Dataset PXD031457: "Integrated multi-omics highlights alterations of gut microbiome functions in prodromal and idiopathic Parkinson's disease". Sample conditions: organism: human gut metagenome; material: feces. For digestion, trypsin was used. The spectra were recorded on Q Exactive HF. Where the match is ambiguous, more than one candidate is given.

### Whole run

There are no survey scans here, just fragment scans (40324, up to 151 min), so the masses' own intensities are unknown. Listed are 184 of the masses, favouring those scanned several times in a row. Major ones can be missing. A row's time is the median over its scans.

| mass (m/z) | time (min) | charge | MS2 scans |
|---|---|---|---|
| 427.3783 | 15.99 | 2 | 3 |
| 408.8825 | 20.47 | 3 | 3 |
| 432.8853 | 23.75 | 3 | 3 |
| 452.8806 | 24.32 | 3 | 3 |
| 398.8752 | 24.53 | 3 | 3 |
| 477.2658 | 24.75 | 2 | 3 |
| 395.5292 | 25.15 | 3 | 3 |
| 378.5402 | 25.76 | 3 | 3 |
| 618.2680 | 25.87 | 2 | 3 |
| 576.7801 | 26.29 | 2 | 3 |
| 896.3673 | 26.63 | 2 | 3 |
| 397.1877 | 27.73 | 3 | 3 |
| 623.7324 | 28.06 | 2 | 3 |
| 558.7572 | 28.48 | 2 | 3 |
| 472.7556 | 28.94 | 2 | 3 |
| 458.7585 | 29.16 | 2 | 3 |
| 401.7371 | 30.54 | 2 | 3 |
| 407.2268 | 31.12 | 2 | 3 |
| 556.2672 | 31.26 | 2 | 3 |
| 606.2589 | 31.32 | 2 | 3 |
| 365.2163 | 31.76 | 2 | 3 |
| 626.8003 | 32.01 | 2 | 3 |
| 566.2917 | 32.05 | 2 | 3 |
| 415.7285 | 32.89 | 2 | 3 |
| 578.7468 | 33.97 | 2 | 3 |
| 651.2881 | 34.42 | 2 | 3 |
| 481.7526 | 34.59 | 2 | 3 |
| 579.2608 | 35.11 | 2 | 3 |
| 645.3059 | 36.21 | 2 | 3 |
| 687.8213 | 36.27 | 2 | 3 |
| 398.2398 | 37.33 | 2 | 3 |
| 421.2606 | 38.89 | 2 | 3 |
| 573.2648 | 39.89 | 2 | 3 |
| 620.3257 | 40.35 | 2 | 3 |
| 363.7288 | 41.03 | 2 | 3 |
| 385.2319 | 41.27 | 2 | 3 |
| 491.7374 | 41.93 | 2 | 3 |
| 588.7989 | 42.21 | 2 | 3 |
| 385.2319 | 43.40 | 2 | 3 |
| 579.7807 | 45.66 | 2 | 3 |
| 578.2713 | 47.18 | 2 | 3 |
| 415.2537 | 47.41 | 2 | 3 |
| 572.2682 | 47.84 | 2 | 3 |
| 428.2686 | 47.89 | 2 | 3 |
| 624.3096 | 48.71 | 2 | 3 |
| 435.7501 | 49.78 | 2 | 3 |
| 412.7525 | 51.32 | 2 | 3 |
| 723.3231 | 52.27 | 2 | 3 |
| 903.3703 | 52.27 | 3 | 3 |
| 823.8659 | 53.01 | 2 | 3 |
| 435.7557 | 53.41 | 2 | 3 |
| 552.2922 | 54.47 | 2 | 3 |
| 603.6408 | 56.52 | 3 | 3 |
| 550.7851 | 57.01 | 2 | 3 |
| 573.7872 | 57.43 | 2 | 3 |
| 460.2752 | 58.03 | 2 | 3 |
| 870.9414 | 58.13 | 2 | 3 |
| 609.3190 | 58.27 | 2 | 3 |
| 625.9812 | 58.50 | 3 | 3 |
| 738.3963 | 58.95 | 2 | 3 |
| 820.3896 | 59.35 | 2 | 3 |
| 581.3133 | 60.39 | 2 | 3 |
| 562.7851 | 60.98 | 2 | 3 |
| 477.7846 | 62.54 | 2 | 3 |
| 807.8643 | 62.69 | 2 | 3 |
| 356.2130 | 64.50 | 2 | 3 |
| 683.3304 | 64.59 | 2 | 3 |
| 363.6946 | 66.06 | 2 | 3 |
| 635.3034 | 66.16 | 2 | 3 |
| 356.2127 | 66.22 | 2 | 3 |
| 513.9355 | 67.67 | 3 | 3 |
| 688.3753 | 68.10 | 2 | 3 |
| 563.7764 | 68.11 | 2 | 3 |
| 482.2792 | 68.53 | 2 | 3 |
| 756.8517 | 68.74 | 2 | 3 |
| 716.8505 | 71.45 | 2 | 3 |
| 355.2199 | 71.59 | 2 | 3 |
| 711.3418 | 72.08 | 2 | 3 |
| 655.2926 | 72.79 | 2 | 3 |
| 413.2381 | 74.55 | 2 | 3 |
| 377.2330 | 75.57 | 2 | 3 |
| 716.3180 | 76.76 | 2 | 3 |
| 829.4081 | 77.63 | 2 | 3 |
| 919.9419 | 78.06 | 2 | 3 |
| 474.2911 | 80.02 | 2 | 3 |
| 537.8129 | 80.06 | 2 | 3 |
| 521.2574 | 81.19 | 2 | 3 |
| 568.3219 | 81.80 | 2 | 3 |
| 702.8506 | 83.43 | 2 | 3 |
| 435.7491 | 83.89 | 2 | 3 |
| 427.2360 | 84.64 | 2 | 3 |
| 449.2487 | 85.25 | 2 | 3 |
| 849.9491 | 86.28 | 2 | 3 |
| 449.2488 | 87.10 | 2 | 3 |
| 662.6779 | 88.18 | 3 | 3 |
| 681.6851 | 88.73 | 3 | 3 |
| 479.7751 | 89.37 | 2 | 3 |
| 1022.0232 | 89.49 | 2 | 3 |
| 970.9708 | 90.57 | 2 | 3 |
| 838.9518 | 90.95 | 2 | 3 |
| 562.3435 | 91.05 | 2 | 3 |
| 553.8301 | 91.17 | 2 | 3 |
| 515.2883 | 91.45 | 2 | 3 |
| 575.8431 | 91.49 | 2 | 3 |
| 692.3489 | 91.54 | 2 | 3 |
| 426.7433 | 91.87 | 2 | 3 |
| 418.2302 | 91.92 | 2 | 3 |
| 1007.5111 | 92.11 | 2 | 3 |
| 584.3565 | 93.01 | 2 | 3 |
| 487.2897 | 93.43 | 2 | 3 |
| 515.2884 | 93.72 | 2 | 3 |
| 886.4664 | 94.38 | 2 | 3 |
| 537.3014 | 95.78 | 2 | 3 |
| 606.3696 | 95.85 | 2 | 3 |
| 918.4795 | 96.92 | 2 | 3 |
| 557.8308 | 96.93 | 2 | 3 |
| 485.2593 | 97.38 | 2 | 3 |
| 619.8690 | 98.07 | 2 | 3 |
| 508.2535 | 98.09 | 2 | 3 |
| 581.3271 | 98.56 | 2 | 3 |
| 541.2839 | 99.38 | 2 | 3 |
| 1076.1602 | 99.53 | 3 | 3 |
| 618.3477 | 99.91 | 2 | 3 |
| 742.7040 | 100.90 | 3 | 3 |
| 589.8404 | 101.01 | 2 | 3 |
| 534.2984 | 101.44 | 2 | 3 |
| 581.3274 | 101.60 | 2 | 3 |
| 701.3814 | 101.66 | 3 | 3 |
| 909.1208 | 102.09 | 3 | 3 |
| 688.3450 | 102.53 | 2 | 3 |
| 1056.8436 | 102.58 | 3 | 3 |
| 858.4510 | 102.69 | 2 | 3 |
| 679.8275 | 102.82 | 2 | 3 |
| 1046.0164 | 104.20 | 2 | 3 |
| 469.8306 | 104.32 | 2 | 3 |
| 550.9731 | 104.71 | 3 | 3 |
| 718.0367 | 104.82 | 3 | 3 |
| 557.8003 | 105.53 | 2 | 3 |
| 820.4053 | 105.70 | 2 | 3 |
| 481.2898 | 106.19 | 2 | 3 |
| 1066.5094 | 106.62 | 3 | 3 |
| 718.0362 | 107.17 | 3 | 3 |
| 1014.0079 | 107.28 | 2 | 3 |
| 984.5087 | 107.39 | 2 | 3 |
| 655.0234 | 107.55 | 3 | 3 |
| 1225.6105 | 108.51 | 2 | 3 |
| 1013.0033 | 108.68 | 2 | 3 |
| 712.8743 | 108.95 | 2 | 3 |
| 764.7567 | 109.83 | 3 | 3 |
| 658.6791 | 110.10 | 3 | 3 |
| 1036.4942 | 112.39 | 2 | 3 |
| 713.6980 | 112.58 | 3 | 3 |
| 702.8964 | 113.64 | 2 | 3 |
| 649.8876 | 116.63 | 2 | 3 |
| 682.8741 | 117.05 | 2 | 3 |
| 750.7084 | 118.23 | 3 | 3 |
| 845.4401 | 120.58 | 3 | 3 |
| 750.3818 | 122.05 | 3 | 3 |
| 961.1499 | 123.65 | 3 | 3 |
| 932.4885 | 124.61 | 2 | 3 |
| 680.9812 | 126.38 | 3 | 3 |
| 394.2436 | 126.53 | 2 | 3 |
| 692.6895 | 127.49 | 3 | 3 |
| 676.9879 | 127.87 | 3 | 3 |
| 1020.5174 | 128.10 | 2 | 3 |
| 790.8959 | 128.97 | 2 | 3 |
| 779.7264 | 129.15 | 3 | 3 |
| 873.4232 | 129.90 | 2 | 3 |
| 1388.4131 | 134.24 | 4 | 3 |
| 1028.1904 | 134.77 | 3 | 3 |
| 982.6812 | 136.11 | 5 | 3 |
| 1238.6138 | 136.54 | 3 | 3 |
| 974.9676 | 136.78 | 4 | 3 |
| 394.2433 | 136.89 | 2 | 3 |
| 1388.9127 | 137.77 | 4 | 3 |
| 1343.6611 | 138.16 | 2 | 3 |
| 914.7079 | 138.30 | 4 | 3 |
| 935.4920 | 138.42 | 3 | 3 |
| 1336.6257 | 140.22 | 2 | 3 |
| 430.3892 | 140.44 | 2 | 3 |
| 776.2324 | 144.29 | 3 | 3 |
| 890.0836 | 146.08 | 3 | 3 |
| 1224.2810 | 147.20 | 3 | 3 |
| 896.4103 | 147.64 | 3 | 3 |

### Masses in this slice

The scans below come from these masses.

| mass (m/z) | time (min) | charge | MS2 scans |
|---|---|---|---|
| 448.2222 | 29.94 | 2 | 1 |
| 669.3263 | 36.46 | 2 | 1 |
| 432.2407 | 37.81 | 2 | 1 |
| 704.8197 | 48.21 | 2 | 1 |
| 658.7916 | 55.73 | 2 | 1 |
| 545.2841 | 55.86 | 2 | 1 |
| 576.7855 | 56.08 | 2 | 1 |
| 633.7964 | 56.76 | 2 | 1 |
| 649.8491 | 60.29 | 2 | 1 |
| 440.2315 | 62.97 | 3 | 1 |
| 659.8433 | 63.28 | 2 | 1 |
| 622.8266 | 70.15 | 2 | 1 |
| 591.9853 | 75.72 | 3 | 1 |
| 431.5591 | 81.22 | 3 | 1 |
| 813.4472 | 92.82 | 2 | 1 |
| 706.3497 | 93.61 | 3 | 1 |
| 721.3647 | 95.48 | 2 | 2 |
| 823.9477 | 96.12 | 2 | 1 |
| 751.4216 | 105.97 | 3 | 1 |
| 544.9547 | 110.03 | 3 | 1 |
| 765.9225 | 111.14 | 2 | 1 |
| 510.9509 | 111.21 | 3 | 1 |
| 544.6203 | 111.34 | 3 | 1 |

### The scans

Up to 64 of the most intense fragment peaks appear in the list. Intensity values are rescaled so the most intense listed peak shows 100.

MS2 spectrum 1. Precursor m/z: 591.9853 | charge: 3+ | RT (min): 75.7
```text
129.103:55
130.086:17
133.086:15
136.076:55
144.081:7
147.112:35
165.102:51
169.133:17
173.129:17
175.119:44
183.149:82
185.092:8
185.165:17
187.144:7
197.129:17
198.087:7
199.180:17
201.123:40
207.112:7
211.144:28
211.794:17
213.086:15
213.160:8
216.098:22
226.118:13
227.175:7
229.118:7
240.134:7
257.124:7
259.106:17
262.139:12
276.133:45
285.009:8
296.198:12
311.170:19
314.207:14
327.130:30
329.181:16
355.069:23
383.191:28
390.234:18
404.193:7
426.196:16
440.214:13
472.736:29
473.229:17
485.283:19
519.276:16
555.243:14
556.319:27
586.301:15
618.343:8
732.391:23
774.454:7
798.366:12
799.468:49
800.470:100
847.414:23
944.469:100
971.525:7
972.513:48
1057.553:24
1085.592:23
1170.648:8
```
Assigned peaks: [(147.112, "y1"), (262.139, "y2"), (390.234, "y3"), (519.276, "y4"), (618.343, "y5"), (732.391, "y6"), (847.414, "y7"), (944.469, "y8"), (472.736, "y8^2"), (1057.553, "y9"), (276.133, "b2"), (404.193, "b3"), (129.103, "y1-H2O"), (130.086, "y1-NH3"), (259.106, "b2-NH3"), (296.198, "int. SIL-H2O"), (311.170, "int. QSI-H2O"), (314.207, "int. SIL"), (327.130, "int. PDN"), (329.181, "int. QSI"), (426.196, "int. PDNV"), (440.214, "int. LPDN"), (555.243, "int. PDNVE")]
Best hit: FQQSILLPDNVEKDK [confident, 99%]

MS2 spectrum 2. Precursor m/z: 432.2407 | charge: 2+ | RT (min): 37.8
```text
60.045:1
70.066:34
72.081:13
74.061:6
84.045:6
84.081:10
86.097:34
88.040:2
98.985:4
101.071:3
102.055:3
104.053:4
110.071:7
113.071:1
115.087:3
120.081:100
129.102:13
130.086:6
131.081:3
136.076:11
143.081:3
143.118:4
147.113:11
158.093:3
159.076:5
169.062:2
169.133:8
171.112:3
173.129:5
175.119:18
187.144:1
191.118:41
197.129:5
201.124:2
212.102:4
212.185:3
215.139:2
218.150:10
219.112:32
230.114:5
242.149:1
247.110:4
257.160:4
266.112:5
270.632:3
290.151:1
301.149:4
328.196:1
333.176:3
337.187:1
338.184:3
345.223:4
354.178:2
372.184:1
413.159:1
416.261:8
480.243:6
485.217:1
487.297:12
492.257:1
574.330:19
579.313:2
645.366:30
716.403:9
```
Assigned peaks: [(175.119, "y1"), (345.223, "y3"), (416.261, "y4"), (487.297, "y5"), (574.330, "y6"), (645.366, "y7"), (716.403, "y8"), (219.112, "b2"), (290.151, "b3"), (158.093, "y1-NH3"), (257.160, "y2-NH3"), (328.196, "y3-NH3"), (191.118, "a2"), (115.087, "int. AA-CO"), (131.081, "int. AS-CO"), (143.081, "int. AA"), (143.118, "int. AV-CO"), (159.076, "int. AS"), (171.112, "int. AV"), (212.102, "int. AAS-H2O"), (230.114, "int. AAS"), (242.149, "int. AAV"), (301.149, "int. AASA"), (60.045, "imm S"), (72.081, "imm V"), (120.081, "imm F")]
Best hit: FAASAAAVR [confident, 99%]

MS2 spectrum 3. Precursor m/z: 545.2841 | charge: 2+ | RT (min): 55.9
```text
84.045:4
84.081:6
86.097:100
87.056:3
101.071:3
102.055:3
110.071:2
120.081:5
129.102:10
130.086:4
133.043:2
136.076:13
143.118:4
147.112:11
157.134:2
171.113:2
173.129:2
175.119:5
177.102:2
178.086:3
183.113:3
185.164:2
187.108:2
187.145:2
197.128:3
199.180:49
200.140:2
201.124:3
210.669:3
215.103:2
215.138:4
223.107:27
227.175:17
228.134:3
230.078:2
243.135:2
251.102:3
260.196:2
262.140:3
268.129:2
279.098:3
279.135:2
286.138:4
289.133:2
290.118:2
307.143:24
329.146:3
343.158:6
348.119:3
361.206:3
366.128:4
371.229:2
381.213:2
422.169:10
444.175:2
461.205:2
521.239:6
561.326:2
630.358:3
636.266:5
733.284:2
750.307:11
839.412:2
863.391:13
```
Assigned peaks: [(147.112, "y1"), (307.143, "y2"), (422.169, "y3"), (521.239, "y4"), (636.266, "y5"), (750.307, "y6"), (863.391, "y7"), (227.175, "b2"), (129.102, "y1-H2O"), (130.086, "y1-NH3"), (289.133, "y2-H2O"), (290.118, "y2-NH3"), (733.284, "y6-NH3"), (199.180, "a2"), (187.108, "int. DV-CO"), (200.140, "int. IN-CO"), (215.103, "int. DV"), (228.134, "int. IN"), (230.078, "int. ND"), (329.146, "int. NDV"), (343.158, "int. IND"), (444.175, "int. NDVD"), (84.081, "imm K-NH3"), (86.097, "imm L/I"), (87.056, "imm N"), (133.043, "imm C(cam)")]
Best hit: LIINDVDC(+57.02)K [confident, 99%]

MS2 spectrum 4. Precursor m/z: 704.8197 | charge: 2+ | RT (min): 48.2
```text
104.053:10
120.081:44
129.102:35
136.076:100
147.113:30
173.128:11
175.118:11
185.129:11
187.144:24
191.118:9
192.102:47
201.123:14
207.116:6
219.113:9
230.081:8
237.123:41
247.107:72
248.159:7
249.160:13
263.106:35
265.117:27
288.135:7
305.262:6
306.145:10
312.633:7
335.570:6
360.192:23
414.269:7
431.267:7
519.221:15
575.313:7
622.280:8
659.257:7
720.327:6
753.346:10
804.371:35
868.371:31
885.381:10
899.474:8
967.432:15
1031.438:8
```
Assigned peaks: no ion series assigned
Best hit: no peptide assigned

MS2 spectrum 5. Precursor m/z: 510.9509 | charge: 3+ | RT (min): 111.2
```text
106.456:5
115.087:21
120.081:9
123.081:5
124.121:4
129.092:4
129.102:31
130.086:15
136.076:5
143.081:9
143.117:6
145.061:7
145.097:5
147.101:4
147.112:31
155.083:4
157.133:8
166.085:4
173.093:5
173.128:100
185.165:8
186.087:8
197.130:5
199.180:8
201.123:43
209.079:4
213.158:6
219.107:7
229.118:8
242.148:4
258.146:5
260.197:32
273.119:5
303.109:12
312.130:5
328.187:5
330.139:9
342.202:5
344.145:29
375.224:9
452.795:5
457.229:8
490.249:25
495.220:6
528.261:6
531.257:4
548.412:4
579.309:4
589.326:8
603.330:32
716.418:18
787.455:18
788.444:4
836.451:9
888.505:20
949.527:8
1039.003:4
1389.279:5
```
Assigned peaks: [(147.112, "y1"), (260.197, "y2"), (375.224, "y3"), (490.249, "y4"), (603.330, "y5"), (716.418, "y6"), (787.455, "y7"), (888.505, "y8"), (201.123, "b2"), (258.146, "b3"), (129.102, "y1-H2O"), (130.086, "y1-NH3"), (173.128, "a2"), (145.061, "int. GS"), (145.097, "int. TA-CO"), (155.083, "int. TA-H2O"), (173.093, "int. TA"), (186.087, "int. GQ"), (229.118, "int. LD"), (242.148, "int. QI"), (273.119, "int. SGQ"), (330.139, "int. GSGQ"), (342.202, "int. ILD"), (344.145, "int. LDD"), (457.229, "int. ILDD")]
Best hit: TVGSGQITAILDDIK [confident, 99%]

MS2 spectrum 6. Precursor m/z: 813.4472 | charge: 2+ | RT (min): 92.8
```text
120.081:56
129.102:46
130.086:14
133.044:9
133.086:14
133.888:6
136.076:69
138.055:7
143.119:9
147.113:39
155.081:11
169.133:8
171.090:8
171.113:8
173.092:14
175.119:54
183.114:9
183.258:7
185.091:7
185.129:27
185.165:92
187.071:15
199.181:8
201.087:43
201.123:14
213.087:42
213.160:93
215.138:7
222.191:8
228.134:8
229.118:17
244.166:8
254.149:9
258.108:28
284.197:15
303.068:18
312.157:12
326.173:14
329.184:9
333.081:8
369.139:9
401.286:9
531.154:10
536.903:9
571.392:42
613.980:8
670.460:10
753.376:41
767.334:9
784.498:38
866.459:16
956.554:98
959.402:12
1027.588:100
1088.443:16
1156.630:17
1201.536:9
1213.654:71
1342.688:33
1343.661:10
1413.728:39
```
Assigned peaks: [(175.119, "y1"), (401.286, "y3"), (571.392, "y5"), (670.460, "y6"), (784.498, "y7"), (956.554, "y9"), (1027.588, "y10"), (1156.630, "y11"), (1213.654, "y12"), (1342.688, "y13"), (1413.728, "y14"), (213.160, "b2"), (284.197, "b3"), (185.165, "a2"), (143.119, "int. GL-CO"), (171.113, "int. GL"), (173.092, "int. AE-CO"), (185.129, "int. LA"), (187.071, "int. EG"), (201.087, "int. AE"), (258.108, "int. AEG")]
Best hit: VLAEGEAGDNVGLLLR [confident, 99%]

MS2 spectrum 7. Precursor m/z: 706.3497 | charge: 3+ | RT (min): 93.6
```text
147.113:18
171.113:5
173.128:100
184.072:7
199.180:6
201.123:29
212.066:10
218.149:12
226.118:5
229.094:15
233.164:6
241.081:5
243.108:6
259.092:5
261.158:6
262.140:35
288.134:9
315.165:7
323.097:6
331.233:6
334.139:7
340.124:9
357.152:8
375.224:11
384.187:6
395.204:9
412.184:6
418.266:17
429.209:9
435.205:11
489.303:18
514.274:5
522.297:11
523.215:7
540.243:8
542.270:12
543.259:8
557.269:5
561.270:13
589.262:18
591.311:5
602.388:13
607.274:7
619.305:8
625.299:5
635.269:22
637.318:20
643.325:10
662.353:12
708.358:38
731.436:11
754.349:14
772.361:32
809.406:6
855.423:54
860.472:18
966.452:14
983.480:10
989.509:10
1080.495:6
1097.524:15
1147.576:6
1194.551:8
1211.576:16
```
Assigned peaks: [(147.113, "y1"), (218.149, "y2"), (331.233, "y3"), (418.266, "y4"), (489.303, "y5"), (602.388, "y6"), (731.436, "y7"), (860.472, "y8"), (989.509, "y9"), (1147.576, "y11"), (395.204, "b4"), (542.270, "b5"), (643.325, "b6"), (772.361, "b7"), (435.205, "b8^2"), (201.123, "y2-NH3"), (754.349, "b7-H2O"), (514.274, "a5")]
Best hit: TGVHFTEPTGTEEELASLAK [confident, 99%]

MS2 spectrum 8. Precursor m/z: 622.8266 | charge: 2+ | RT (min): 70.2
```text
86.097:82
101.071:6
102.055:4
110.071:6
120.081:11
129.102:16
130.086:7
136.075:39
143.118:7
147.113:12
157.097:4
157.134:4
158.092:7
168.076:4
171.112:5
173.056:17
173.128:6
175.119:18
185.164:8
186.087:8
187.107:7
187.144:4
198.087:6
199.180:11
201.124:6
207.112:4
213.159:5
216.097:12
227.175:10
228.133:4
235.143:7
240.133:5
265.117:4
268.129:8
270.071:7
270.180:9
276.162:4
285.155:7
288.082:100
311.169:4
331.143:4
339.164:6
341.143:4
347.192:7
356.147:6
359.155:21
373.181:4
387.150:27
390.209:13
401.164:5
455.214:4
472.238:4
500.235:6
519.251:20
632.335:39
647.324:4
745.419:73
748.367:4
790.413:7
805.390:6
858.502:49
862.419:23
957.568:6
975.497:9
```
Assigned peaks: [(175.119, "y1"), (276.162, "y2"), (390.209, "y3"), (519.251, "y4"), (632.335, "y5"), (745.419, "y6"), (858.502, "y7"), (957.568, "y8"), (173.056, "b2"), (288.082, "b3"), (387.150, "b4"), (500.235, "b5"), (158.092, "y1-NH3"), (373.181, "y3-NH3"), (270.071, "b3-H2O"), (359.155, "a4"), (472.238, "a5"), (185.164, "int. VI-CO"), (198.087, "int. NT-H2O"), (199.180, "int. IL-CO"), (213.159, "int. VI"), (216.097, "int. NT"), (227.175, "int. IL"), (86.097, "imm L/I"), (102.055, "imm E")]
Best hit: DGDVILLENTR [confident, 99%]

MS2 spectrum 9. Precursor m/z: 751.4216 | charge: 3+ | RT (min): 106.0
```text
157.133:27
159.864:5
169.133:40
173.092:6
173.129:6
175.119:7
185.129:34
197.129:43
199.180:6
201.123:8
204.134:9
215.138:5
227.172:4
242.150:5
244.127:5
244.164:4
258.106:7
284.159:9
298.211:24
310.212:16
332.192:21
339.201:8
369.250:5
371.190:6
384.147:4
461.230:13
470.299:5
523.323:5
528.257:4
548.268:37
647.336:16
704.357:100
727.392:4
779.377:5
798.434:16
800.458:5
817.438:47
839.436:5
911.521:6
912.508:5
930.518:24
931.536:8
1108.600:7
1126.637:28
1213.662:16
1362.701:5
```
Assigned peaks: [(204.134, "y2"), (332.192, "y4"), (461.230, "y5"), (548.268, "y6"), (647.336, "y7"), (704.357, "y8"), (817.438, "y9"), (930.518, "y10"), (1213.662, "y13"), (185.129, "b2"), (298.211, "b3"), (369.250, "b4"), (470.299, "b5"), (798.434, "b8"), (911.521, "b9"), (912.508, "y10-H2O"), (523.323, "b6-H2O"), (1108.600, "b11-H2O"), (157.133, "a2"), (1126.637, "prec^2"), (169.133, "int. PV-CO"), (173.092, "int. AT"), (197.129, "int. PV"), (199.180, "int. IL-CO"), (227.172, "int. IL"), (242.150, "int. LQ"), (244.127, "int. ATA"), (258.106, "int. QE"), (284.159, "int. SPV"), (310.212, "int. PVI"), (371.190, "int. QEL"), (931.536, "y10 M+1")]
Best hit: AILATAQELQSPVILGVSEGAGK [confident, 99%]

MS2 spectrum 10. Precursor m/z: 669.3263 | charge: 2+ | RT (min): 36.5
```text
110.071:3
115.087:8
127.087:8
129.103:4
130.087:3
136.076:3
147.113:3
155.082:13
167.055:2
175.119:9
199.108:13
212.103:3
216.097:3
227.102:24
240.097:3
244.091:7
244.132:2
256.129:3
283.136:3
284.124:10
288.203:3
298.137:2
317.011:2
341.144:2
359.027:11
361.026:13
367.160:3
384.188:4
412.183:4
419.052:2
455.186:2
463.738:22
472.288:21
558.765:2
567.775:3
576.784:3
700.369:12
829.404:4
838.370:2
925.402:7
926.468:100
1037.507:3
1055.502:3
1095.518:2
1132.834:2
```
Assigned peaks: [(175.119, "y1"), (288.203, "y2"), (472.288, "y4"), (700.369, "y6"), (829.404, "y7"), (926.468, "y8"), (463.738, "y8^2"), (1055.502, "y9"), (576.784, "y10^2"), (283.136, "b4"), (412.183, "b5"), (1037.507, "y9-H2O"), (567.775, "y10-H2O^2"), (384.188, "a5"), (127.087, "int. GP-CO"), (155.082, "int. GP"), (199.108, "int. PE-CO"), (212.103, "int. NP"), (216.097, "int. EN-CO"), (227.102, "int. PE"), (244.091, "int. EN"), (284.124, "int. GPE"), (341.144, "int. PEN"), (455.186, "int. PENN")]
Best hit: AGGPEPENNPSLR [confident, 99%]

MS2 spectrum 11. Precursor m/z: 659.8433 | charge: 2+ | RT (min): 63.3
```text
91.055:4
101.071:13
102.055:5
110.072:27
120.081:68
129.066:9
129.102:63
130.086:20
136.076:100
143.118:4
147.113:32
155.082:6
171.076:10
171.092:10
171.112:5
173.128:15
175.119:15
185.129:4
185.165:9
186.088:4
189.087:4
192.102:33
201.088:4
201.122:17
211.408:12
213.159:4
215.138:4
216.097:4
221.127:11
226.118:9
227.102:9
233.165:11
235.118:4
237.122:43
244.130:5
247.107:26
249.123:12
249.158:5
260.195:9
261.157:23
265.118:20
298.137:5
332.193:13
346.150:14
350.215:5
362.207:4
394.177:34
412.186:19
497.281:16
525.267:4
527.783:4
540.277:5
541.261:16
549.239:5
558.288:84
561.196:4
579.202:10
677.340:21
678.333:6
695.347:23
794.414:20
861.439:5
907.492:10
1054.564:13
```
Assigned peaks: [(147.113, "y1"), (261.157, "y2"), (332.193, "y3"), (558.288, "y5"), (695.347, "y6"), (794.414, "y7"), (907.492, "y8"), (1054.564, "y9"), (527.783, "y9^2"), (265.118, "b2"), (412.186, "b3"), (525.267, "b4"), (129.102, "y1-H2O"), (130.086, "y1-NH3"), (244.130, "y2-NH3"), (540.277, "y5-H2O"), (541.261, "y5-NH3"), (677.340, "y6-H2O"), (247.107, "b2-H2O"), (394.177, "b3-H2O"), (237.122, "a2"), (497.281, "a4"), (185.165, "int. LV-CO"), (186.088, "int. AN"), (201.088, "int. EA"), (213.159, "int. LV"), (221.127, "int. TF-CO"), (227.102, "int. PE"), (235.118, "int. HP"), (249.123, "int. TF"), (298.137, "int. PEA"), (350.215, "int. LVH"), (362.207, "int. TFL"), (102.055, "imm E"), (110.072, "imm H"), (120.081, "imm F"), (136.076, "imm Y"), (678.333, "y6-H2O M+1")]
Best hit: YTFLVHPEANK [confident, 99%]

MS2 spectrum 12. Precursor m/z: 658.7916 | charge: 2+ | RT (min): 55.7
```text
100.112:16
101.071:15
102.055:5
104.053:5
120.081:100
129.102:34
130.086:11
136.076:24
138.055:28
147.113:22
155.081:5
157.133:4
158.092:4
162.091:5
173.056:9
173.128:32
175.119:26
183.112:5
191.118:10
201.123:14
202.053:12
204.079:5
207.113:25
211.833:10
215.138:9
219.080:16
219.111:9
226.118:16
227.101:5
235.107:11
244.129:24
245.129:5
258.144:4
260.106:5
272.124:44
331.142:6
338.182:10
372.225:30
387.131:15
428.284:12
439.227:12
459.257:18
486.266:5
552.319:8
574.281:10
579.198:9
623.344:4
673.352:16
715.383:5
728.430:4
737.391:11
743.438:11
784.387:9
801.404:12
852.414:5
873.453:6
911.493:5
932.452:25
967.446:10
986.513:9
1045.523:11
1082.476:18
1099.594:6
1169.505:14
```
Assigned peaks: [(175.119, "y1"), (338.182, "y2"), (439.227, "y3"), (552.319, "y4"), (623.344, "y5"), (737.391, "y6"), (852.414, "y7"), (967.446, "y8"), (1082.476, "y9"), (1169.505, "y10"), (235.107, "b2"), (158.092, "y1-NH3"), (207.113, "a2"), (120.081, "imm F"), (136.076, "imm Y")]
Best hit: FSDDDNALTYR [confident, 99%]
Probably mixed in: DGVIMQVDSPQK/2 at m/z 658.83, with y1 147.113, b2 173.056, b3 272.124, y3 372.225, y4 459.257, y5 574.281, y6 673.352, y7 801.404, y8 932.452, y9 1045.523

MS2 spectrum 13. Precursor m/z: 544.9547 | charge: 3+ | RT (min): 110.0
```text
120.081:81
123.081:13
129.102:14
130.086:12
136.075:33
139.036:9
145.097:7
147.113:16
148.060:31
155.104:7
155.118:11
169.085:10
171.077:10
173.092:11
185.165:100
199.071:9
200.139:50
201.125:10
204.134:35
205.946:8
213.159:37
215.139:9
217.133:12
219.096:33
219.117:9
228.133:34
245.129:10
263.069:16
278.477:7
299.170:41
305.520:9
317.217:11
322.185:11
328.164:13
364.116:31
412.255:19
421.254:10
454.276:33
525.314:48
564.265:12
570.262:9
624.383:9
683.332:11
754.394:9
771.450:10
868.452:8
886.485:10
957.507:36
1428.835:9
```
Assigned peaks: [(147.113, "y1"), (204.134, "y2"), (317.217, "y3"), (454.276, "y4"), (525.314, "y5"), (624.383, "y6"), (771.450, "y7"), (886.485, "y8"), (957.507, "y9"), (213.159, "b2"), (129.102, "y1-H2O"), (130.086, "y1-NH3"), (185.165, "a2"), (215.139, "int. LT"), (263.069, "int. DM(+15.99)"), (322.185, "int. AHI"), (364.116, "int. TDM(+15.99)"), (421.254, "int. VAHI"), (120.081, "imm F")]
Best hit: VLTDM(+15.99)VADFVAHIGK at M+1 [confident, 99%]

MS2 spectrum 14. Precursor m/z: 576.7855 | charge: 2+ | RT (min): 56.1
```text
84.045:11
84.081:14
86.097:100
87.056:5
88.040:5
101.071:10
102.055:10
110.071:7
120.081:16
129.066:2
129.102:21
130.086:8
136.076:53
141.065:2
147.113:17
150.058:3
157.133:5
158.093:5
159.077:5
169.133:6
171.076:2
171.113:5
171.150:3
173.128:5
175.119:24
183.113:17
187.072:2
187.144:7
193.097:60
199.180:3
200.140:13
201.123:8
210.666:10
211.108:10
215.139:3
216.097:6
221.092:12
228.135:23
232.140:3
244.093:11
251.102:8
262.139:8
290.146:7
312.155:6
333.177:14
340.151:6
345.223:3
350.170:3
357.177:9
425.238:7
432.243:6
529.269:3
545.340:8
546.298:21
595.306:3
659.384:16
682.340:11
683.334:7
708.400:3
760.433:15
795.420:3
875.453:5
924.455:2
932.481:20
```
Assigned peaks: [(175.119, "y1"), (232.140, "y2"), (345.223, "y3"), (545.340, "y5"), (708.400, "y6"), (244.093, "b3"), (158.093, "y1-NH3"), (87.056, "a2"), (216.097, "a3"), (84.045, "imm E-H2O"), (86.097, "imm L/I"), (102.055, "imm E"), (136.076, "imm Y")]
Best hit: GGESNYSLLGR [fairly confident, 85%]
Probably mixed in: NWGLSVYADK/2 at m/z 576.79, with y1 147.113, y2 262.139, y3 333.177, y5 595.306, y6 682.340, y7 795.420

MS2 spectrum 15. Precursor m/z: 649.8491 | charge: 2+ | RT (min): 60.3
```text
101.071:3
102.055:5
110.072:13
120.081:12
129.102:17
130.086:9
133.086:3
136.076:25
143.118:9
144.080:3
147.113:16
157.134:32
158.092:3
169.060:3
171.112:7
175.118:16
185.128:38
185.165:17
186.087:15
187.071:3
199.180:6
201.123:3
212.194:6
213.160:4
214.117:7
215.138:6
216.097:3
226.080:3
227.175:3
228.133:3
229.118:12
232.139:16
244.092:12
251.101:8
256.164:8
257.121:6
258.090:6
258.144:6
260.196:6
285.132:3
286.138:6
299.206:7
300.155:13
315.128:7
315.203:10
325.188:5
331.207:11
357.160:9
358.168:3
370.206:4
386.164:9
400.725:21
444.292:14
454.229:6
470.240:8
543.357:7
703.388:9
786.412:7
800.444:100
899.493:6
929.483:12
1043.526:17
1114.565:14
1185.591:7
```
Assigned peaks: [(175.118, "y1"), (232.139, "y2"), (331.207, "y3"), (444.292, "y4"), (543.357, "y5"), (703.388, "y6"), (800.444, "y7"), (400.725, "y7^2"), (929.483, "y8"), (1043.526, "y9"), (1114.565, "y10"), (1185.591, "y11"), (185.128, "b2"), (256.164, "b3"), (370.206, "b4"), (158.092, "y1-NH3"), (157.134, "a2"), (185.165, "int. VI-CO"), (186.087, "int. AN"), (213.160, "int. VI"), (216.097, "int. NE-CO"), (226.080, "int. NE-H2O"), (244.092, "int. NE"), (257.121, "int. AAN"), (258.090, "int. PC(+57.02)"), (315.128, "int. ANE"), (357.160, "int. PC(+57.02)V"), (386.164, "int. AANE"), (470.240, "int. PC(+57.02)VI"), (102.055, "imm E"), (358.168, "int. PC(+57.02)V M+1")]
Best hit: IAANEPC(+57.02)VIVGR [confident, 99%]

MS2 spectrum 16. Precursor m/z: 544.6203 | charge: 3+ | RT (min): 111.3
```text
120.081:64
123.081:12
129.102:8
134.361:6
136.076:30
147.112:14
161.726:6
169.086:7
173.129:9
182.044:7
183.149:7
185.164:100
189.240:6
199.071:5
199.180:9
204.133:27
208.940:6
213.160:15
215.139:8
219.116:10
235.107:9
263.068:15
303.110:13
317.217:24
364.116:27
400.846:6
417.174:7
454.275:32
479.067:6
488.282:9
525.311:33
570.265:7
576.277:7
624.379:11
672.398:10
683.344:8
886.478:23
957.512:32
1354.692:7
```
Assigned peaks: [(147.112, "y1"), (204.133, "y2"), (317.217, "y3"), (454.275, "y4"), (525.311, "y5"), (624.379, "y6"), (886.478, "y8"), (957.512, "y9"), (213.160, "b2"), (129.102, "y1-H2O"), (185.164, "a2"), (215.139, "int. LT"), (263.068, "int. DM(+15.99)"), (364.116, "int. TDM(+15.99)"), (120.081, "imm F")]
Best hit: VLTDM(+15.99)VADFVAHIGK [confident, 99%]

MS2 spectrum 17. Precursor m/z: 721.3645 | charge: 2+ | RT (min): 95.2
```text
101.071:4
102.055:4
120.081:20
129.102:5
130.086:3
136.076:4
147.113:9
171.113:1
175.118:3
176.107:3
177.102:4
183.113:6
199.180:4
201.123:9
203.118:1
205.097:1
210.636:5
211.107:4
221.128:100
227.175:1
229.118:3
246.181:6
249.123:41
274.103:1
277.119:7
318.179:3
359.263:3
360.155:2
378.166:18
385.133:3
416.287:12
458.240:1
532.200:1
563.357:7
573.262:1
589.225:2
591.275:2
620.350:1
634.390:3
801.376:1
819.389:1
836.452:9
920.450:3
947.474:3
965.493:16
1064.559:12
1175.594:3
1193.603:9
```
Assigned peaks: [(147.113, "y1"), (246.181, "y2"), (359.263, "y3"), (416.287, "y4"), (563.357, "y5"), (634.390, "y6"), (836.452, "y8"), (965.493, "y9"), (1064.559, "y10"), (1193.603, "y11"), (249.123, "b2"), (378.166, "b3"), (129.102, "y1-H2O"), (130.086, "y1-NH3"), (947.474, "y9-H2O"), (1175.594, "y11-H2O"), (360.155, "b3-H2O"), (221.128, "a2"), (171.113, "int. GL"), (177.102, "int. FG-CO"), (201.123, "int. EV-CO"), (205.097, "int. FG"), (211.107, "int. EV-H2O"), (229.118, "int. EV"), (274.103, "int. DSA"), (277.119, "int. FE"), (318.179, "int. FGL"), (102.055, "imm E"), (120.081, "imm F")]
Best hit: TFEVEDSAFGLVK [confident, 99%]

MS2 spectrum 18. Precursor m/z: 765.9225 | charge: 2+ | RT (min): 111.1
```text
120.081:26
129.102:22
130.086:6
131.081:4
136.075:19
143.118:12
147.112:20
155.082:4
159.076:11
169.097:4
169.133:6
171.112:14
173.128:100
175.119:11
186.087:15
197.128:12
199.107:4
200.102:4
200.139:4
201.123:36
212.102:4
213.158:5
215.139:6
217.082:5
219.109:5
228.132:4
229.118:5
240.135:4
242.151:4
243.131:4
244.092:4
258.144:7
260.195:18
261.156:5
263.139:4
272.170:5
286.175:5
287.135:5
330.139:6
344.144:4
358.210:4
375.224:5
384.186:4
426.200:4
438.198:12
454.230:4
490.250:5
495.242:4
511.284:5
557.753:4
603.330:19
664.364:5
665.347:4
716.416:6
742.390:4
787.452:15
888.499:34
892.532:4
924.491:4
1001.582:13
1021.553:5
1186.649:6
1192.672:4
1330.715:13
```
The same neutral mass as scan 5, at another charge and at about the same time. The peaks in common include scan 5's y1, y2, y3, y4, y5, y6, y7 and y8.
Assigned peaks: [(147.112, "y1"), (260.195, "y2"), (375.224, "y3"), (490.250, "y4"), (603.330, "y5"), (716.416, "y6"), (787.452, "y7"), (888.499, "y8"), (1001.582, "y9"), (1330.715, "y13"), (201.123, "b2"), (258.144, "b3"), (129.102, "y1-H2O"), (130.086, "y1-NH3"), (240.135, "b3-H2O"), (384.186, "b5-H2O"), (173.128, "a2"), (186.087, "int. GQ"), (197.128, "int. IT-H2O"), (215.139, "int. IT"), (229.118, "int. LD"), (242.151, "int. QI"), (286.175, "int. ITA"), (330.139, "int. GSGQ"), (344.144, "int. LDD")]
Best hit: TVGSGQITAILDDIK [confident, 99%]

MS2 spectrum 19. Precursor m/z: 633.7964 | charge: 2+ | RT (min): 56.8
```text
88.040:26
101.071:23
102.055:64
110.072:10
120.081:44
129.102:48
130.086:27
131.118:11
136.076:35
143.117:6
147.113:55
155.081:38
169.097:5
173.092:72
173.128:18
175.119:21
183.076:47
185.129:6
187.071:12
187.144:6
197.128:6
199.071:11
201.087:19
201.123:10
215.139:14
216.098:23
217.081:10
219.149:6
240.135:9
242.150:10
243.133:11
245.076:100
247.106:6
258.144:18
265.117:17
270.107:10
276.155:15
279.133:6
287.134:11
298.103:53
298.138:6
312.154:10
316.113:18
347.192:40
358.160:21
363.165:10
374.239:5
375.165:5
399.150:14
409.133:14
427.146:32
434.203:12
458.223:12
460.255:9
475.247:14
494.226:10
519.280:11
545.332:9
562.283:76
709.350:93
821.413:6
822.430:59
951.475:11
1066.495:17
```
Assigned peaks: [(147.113, "y1"), (276.155, "y2"), (347.192, "y3"), (475.247, "y4"), (562.283, "y5"), (709.350, "y6"), (822.430, "y7"), (951.475, "y8"), (1066.495, "y9"), (201.087, "b2"), (316.113, "b3"), (129.102, "y1-H2O"), (130.086, "y1-NH3"), (258.144, "y2-H2O"), (458.223, "y4-NH3"), (183.076, "b2-H2O"), (298.103, "b3-H2O"), (427.146, "b4-H2O"), (102.055, "a1"), (173.092, "a2"), (187.071, "int. AD"), (215.139, "int. EL-CO"), (216.098, "int. SQ"), (217.081, "int. DE-CO"), (243.133, "int. EL"), (245.076, "int. DE"), (287.134, "int. SQA"), (358.160, "int. DEL"), (363.165, "int. FSQ"), (434.203, "int. FSQA"), (88.040, "imm D"), (101.071, "imm Q"), (120.081, "imm F")]
Best hit: EADELFSQAEK [confident, 99%]

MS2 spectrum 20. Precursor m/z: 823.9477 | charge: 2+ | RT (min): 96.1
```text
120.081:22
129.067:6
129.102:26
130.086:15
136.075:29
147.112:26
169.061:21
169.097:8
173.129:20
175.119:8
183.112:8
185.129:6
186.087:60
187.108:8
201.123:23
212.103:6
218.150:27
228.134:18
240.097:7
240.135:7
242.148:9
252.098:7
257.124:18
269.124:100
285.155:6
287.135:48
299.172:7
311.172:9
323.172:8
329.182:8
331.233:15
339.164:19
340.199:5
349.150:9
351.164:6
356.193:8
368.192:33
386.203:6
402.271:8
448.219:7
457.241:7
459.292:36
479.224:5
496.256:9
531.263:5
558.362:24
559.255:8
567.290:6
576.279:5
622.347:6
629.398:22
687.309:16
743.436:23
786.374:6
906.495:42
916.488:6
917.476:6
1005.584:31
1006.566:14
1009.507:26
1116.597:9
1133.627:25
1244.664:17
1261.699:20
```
Assigned peaks: [(147.112, "y1"), (218.150, "y2"), (331.233, "y3"), (402.271, "y4"), (459.292, "y5"), (558.362, "y6"), (629.398, "y7"), (743.436, "y8"), (906.495, "y9"), (1005.584, "y10"), (1133.627, "y11"), (1261.699, "y12"), (186.087, "b2"), (287.135, "b3"), (386.203, "b4"), (129.102, "y1-H2O"), (130.086, "y1-NH3"), (201.123, "y2-NH3"), (1116.597, "y11-NH3"), (1244.664, "y12-NH3"), (169.061, "b2-NH3"), (269.124, "b3-H2O"), (368.192, "b4-H2O"), (496.256, "b5-H2O"), (129.067, "int. GA"), (185.129, "int. AL"), (228.134, "int. VQ"), (242.148, "int. GAL"), (257.124, "int. QQ"), (285.155, "int. NAV"), (299.172, "int. AVGA"), (311.172, "int. QTV-H2O"), (329.182, "int. QTV"), (349.150, "int. YNA"), (356.193, "int. VQQ"), (448.219, "int. VYNA"), (457.241, "int. QTVQ"), (136.075, "imm Y")]
Best hit: GQTVQQVYNAVGALAK [confident, 99%]

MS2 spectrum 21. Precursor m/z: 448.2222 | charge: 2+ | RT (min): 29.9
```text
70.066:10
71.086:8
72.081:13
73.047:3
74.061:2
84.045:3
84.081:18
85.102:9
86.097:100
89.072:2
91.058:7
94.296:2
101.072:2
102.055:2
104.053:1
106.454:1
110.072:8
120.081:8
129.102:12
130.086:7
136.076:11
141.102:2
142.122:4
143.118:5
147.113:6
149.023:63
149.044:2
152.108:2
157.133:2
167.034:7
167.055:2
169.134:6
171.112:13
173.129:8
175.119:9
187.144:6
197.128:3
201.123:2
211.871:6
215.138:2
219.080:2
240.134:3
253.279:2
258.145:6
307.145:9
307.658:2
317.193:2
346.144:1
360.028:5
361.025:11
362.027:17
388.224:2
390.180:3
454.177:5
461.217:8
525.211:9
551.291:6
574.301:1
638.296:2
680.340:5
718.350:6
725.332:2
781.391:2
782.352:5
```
Assigned peaks: [(147.113, "y1"), (307.145, "y2"), (454.177, "y3"), (525.211, "y4"), (638.296, "y5"), (725.332, "y6"), (782.352, "y7"), (171.112, "b2"), (258.145, "b3"), (129.102, "y1-H2O"), (130.086, "y1-NH3"), (390.180, "y3-CH4SO"), (461.217, "y4-CH4SO"), (574.301, "y5-CH4SO"), (718.350, "y7-CH4SO"), (240.134, "b3-H2O"), (143.118, "a2"), (84.081, "imm K-NH3"), (86.097, "imm L/I"), (104.053, "imm M")]
Best hit: LGSLAM(+15.99)C(+57.02)K [confident, 99%]

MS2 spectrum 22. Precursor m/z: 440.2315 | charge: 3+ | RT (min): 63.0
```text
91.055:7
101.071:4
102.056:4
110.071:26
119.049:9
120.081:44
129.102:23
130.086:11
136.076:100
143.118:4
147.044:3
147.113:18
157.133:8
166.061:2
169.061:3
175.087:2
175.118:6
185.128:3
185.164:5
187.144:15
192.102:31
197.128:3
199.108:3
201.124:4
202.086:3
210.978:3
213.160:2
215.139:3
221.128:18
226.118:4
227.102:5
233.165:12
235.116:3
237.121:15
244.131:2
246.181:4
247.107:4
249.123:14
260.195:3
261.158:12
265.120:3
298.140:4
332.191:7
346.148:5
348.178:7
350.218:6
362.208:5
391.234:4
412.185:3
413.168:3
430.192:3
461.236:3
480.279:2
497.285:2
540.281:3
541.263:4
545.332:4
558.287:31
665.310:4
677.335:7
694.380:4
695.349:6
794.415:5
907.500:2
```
Same neutral mass as scan 11, at another charge and at about the same time. The peaks in common include that scan's b3, y1, y2, y3, y5, y6, y7 and y8.
Assigned peaks: [(147.113, "y1"), (261.158, "y2"), (332.191, "y3"), (461.236, "y4"), (558.287, "y5"), (695.349, "y6"), (348.178, "y6^2"), (794.415, "y7"), (907.500, "y8"), (265.120, "b2"), (412.185, "b3"), (129.102, "y1-H2O"), (130.086, "y1-NH3"), (244.131, "y2-NH3"), (540.281, "y5-H2O"), (541.263, "y5-NH3"), (677.335, "y6-H2O"), (247.107, "b2-H2O"), (237.121, "a2"), (185.164, "int. LV-CO"), (199.108, "int. PE-CO"), (213.160, "int. LV"), (221.128, "int. TF-CO"), (227.102, "int. PE"), (235.116, "int. HP"), (249.123, "int. TF"), (298.140, "int. PEA"), (350.218, "int. LVH"), (362.208, "int. TFL"), (497.285, "int. FLVH"), (102.056, "imm E"), (110.071, "imm H"), (120.081, "imm F"), (136.076, "imm Y")]
Best hit: YTFLVHPEANK [confident, 99%]

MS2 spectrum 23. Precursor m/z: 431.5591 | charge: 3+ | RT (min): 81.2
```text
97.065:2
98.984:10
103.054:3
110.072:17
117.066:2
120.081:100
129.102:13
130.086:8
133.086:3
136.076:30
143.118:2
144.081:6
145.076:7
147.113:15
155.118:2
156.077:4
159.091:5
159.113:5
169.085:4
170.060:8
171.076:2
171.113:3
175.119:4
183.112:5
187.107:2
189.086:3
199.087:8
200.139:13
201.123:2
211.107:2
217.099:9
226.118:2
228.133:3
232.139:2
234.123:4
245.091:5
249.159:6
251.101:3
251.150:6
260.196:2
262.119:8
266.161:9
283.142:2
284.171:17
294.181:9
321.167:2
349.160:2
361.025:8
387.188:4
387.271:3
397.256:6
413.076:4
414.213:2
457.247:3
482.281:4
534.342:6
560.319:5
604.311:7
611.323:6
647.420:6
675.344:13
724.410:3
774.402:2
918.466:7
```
Assigned peaks: [(147.113, "y1"), (284.171, "y2"), (397.256, "y3"), (560.319, "y4"), (675.344, "y5"), (918.466, "y8"), (262.119, "b2"), (129.102, "y1-H2O"), (130.086, "y1-NH3"), (266.161, "y2-H2O"), (245.091, "b2-NH3"), (414.213, "b4-H2O"), (234.123, "a2"), (143.118, "int. LG-CO"), (159.113, "int. SV-CO"), (171.113, "int. LG"), (187.107, "int. SV"), (200.139, "int. NL-CO"), (228.133, "int. NL"), (251.150, "int. LH"), (110.072, "imm H"), (120.081, "imm F"), (136.076, "imm Y")]
Best hit: FNLGSVDYLHK [confident, 99%]

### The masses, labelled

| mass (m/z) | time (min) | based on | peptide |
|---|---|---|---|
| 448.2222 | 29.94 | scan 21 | LGSLAM(+15.99)C(+57.02)K |
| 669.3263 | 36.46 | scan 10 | AGGPEPENNPSLR |
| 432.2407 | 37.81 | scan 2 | FAASAAAVR |
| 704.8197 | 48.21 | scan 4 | no label |
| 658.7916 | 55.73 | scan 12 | FSDDDNALTYR |
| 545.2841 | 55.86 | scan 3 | LIINDVDC(+57.02)K |
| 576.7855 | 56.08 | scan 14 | GGESNYSLLGR |
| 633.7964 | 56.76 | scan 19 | EADELFSQAEK |
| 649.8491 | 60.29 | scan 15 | IAANEPC(+57.02)VIVGR |
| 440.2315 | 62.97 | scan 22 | YTFLVHPEANK |
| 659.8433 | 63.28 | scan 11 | YTFLVHPEANK |
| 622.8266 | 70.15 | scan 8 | DGDVILLENTR |
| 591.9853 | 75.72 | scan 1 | FQQSILLPDNVEKDK |
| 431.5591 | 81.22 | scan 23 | FNLGSVDYLHK |
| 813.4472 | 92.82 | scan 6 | VLAEGEAGDNVGLLLR |
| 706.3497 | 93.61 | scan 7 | TGVHFTEPTGTEEELASLAK |
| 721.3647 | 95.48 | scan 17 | TFEVEDSAFGLVK |
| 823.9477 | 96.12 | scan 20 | GQTVQQVYNAVGALAK |
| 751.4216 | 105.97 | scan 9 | AILATAQELQSPVILGVSEGAGK |
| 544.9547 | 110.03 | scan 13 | VLTDM(+15.99)VADFVAHIGK at M+1 |
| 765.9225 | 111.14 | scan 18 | TVGSGQITAILDDIK |
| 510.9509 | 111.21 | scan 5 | TVGSGQITAILDDIK |
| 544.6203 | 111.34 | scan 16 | VLTDM(+15.99)VADFVAHIGK |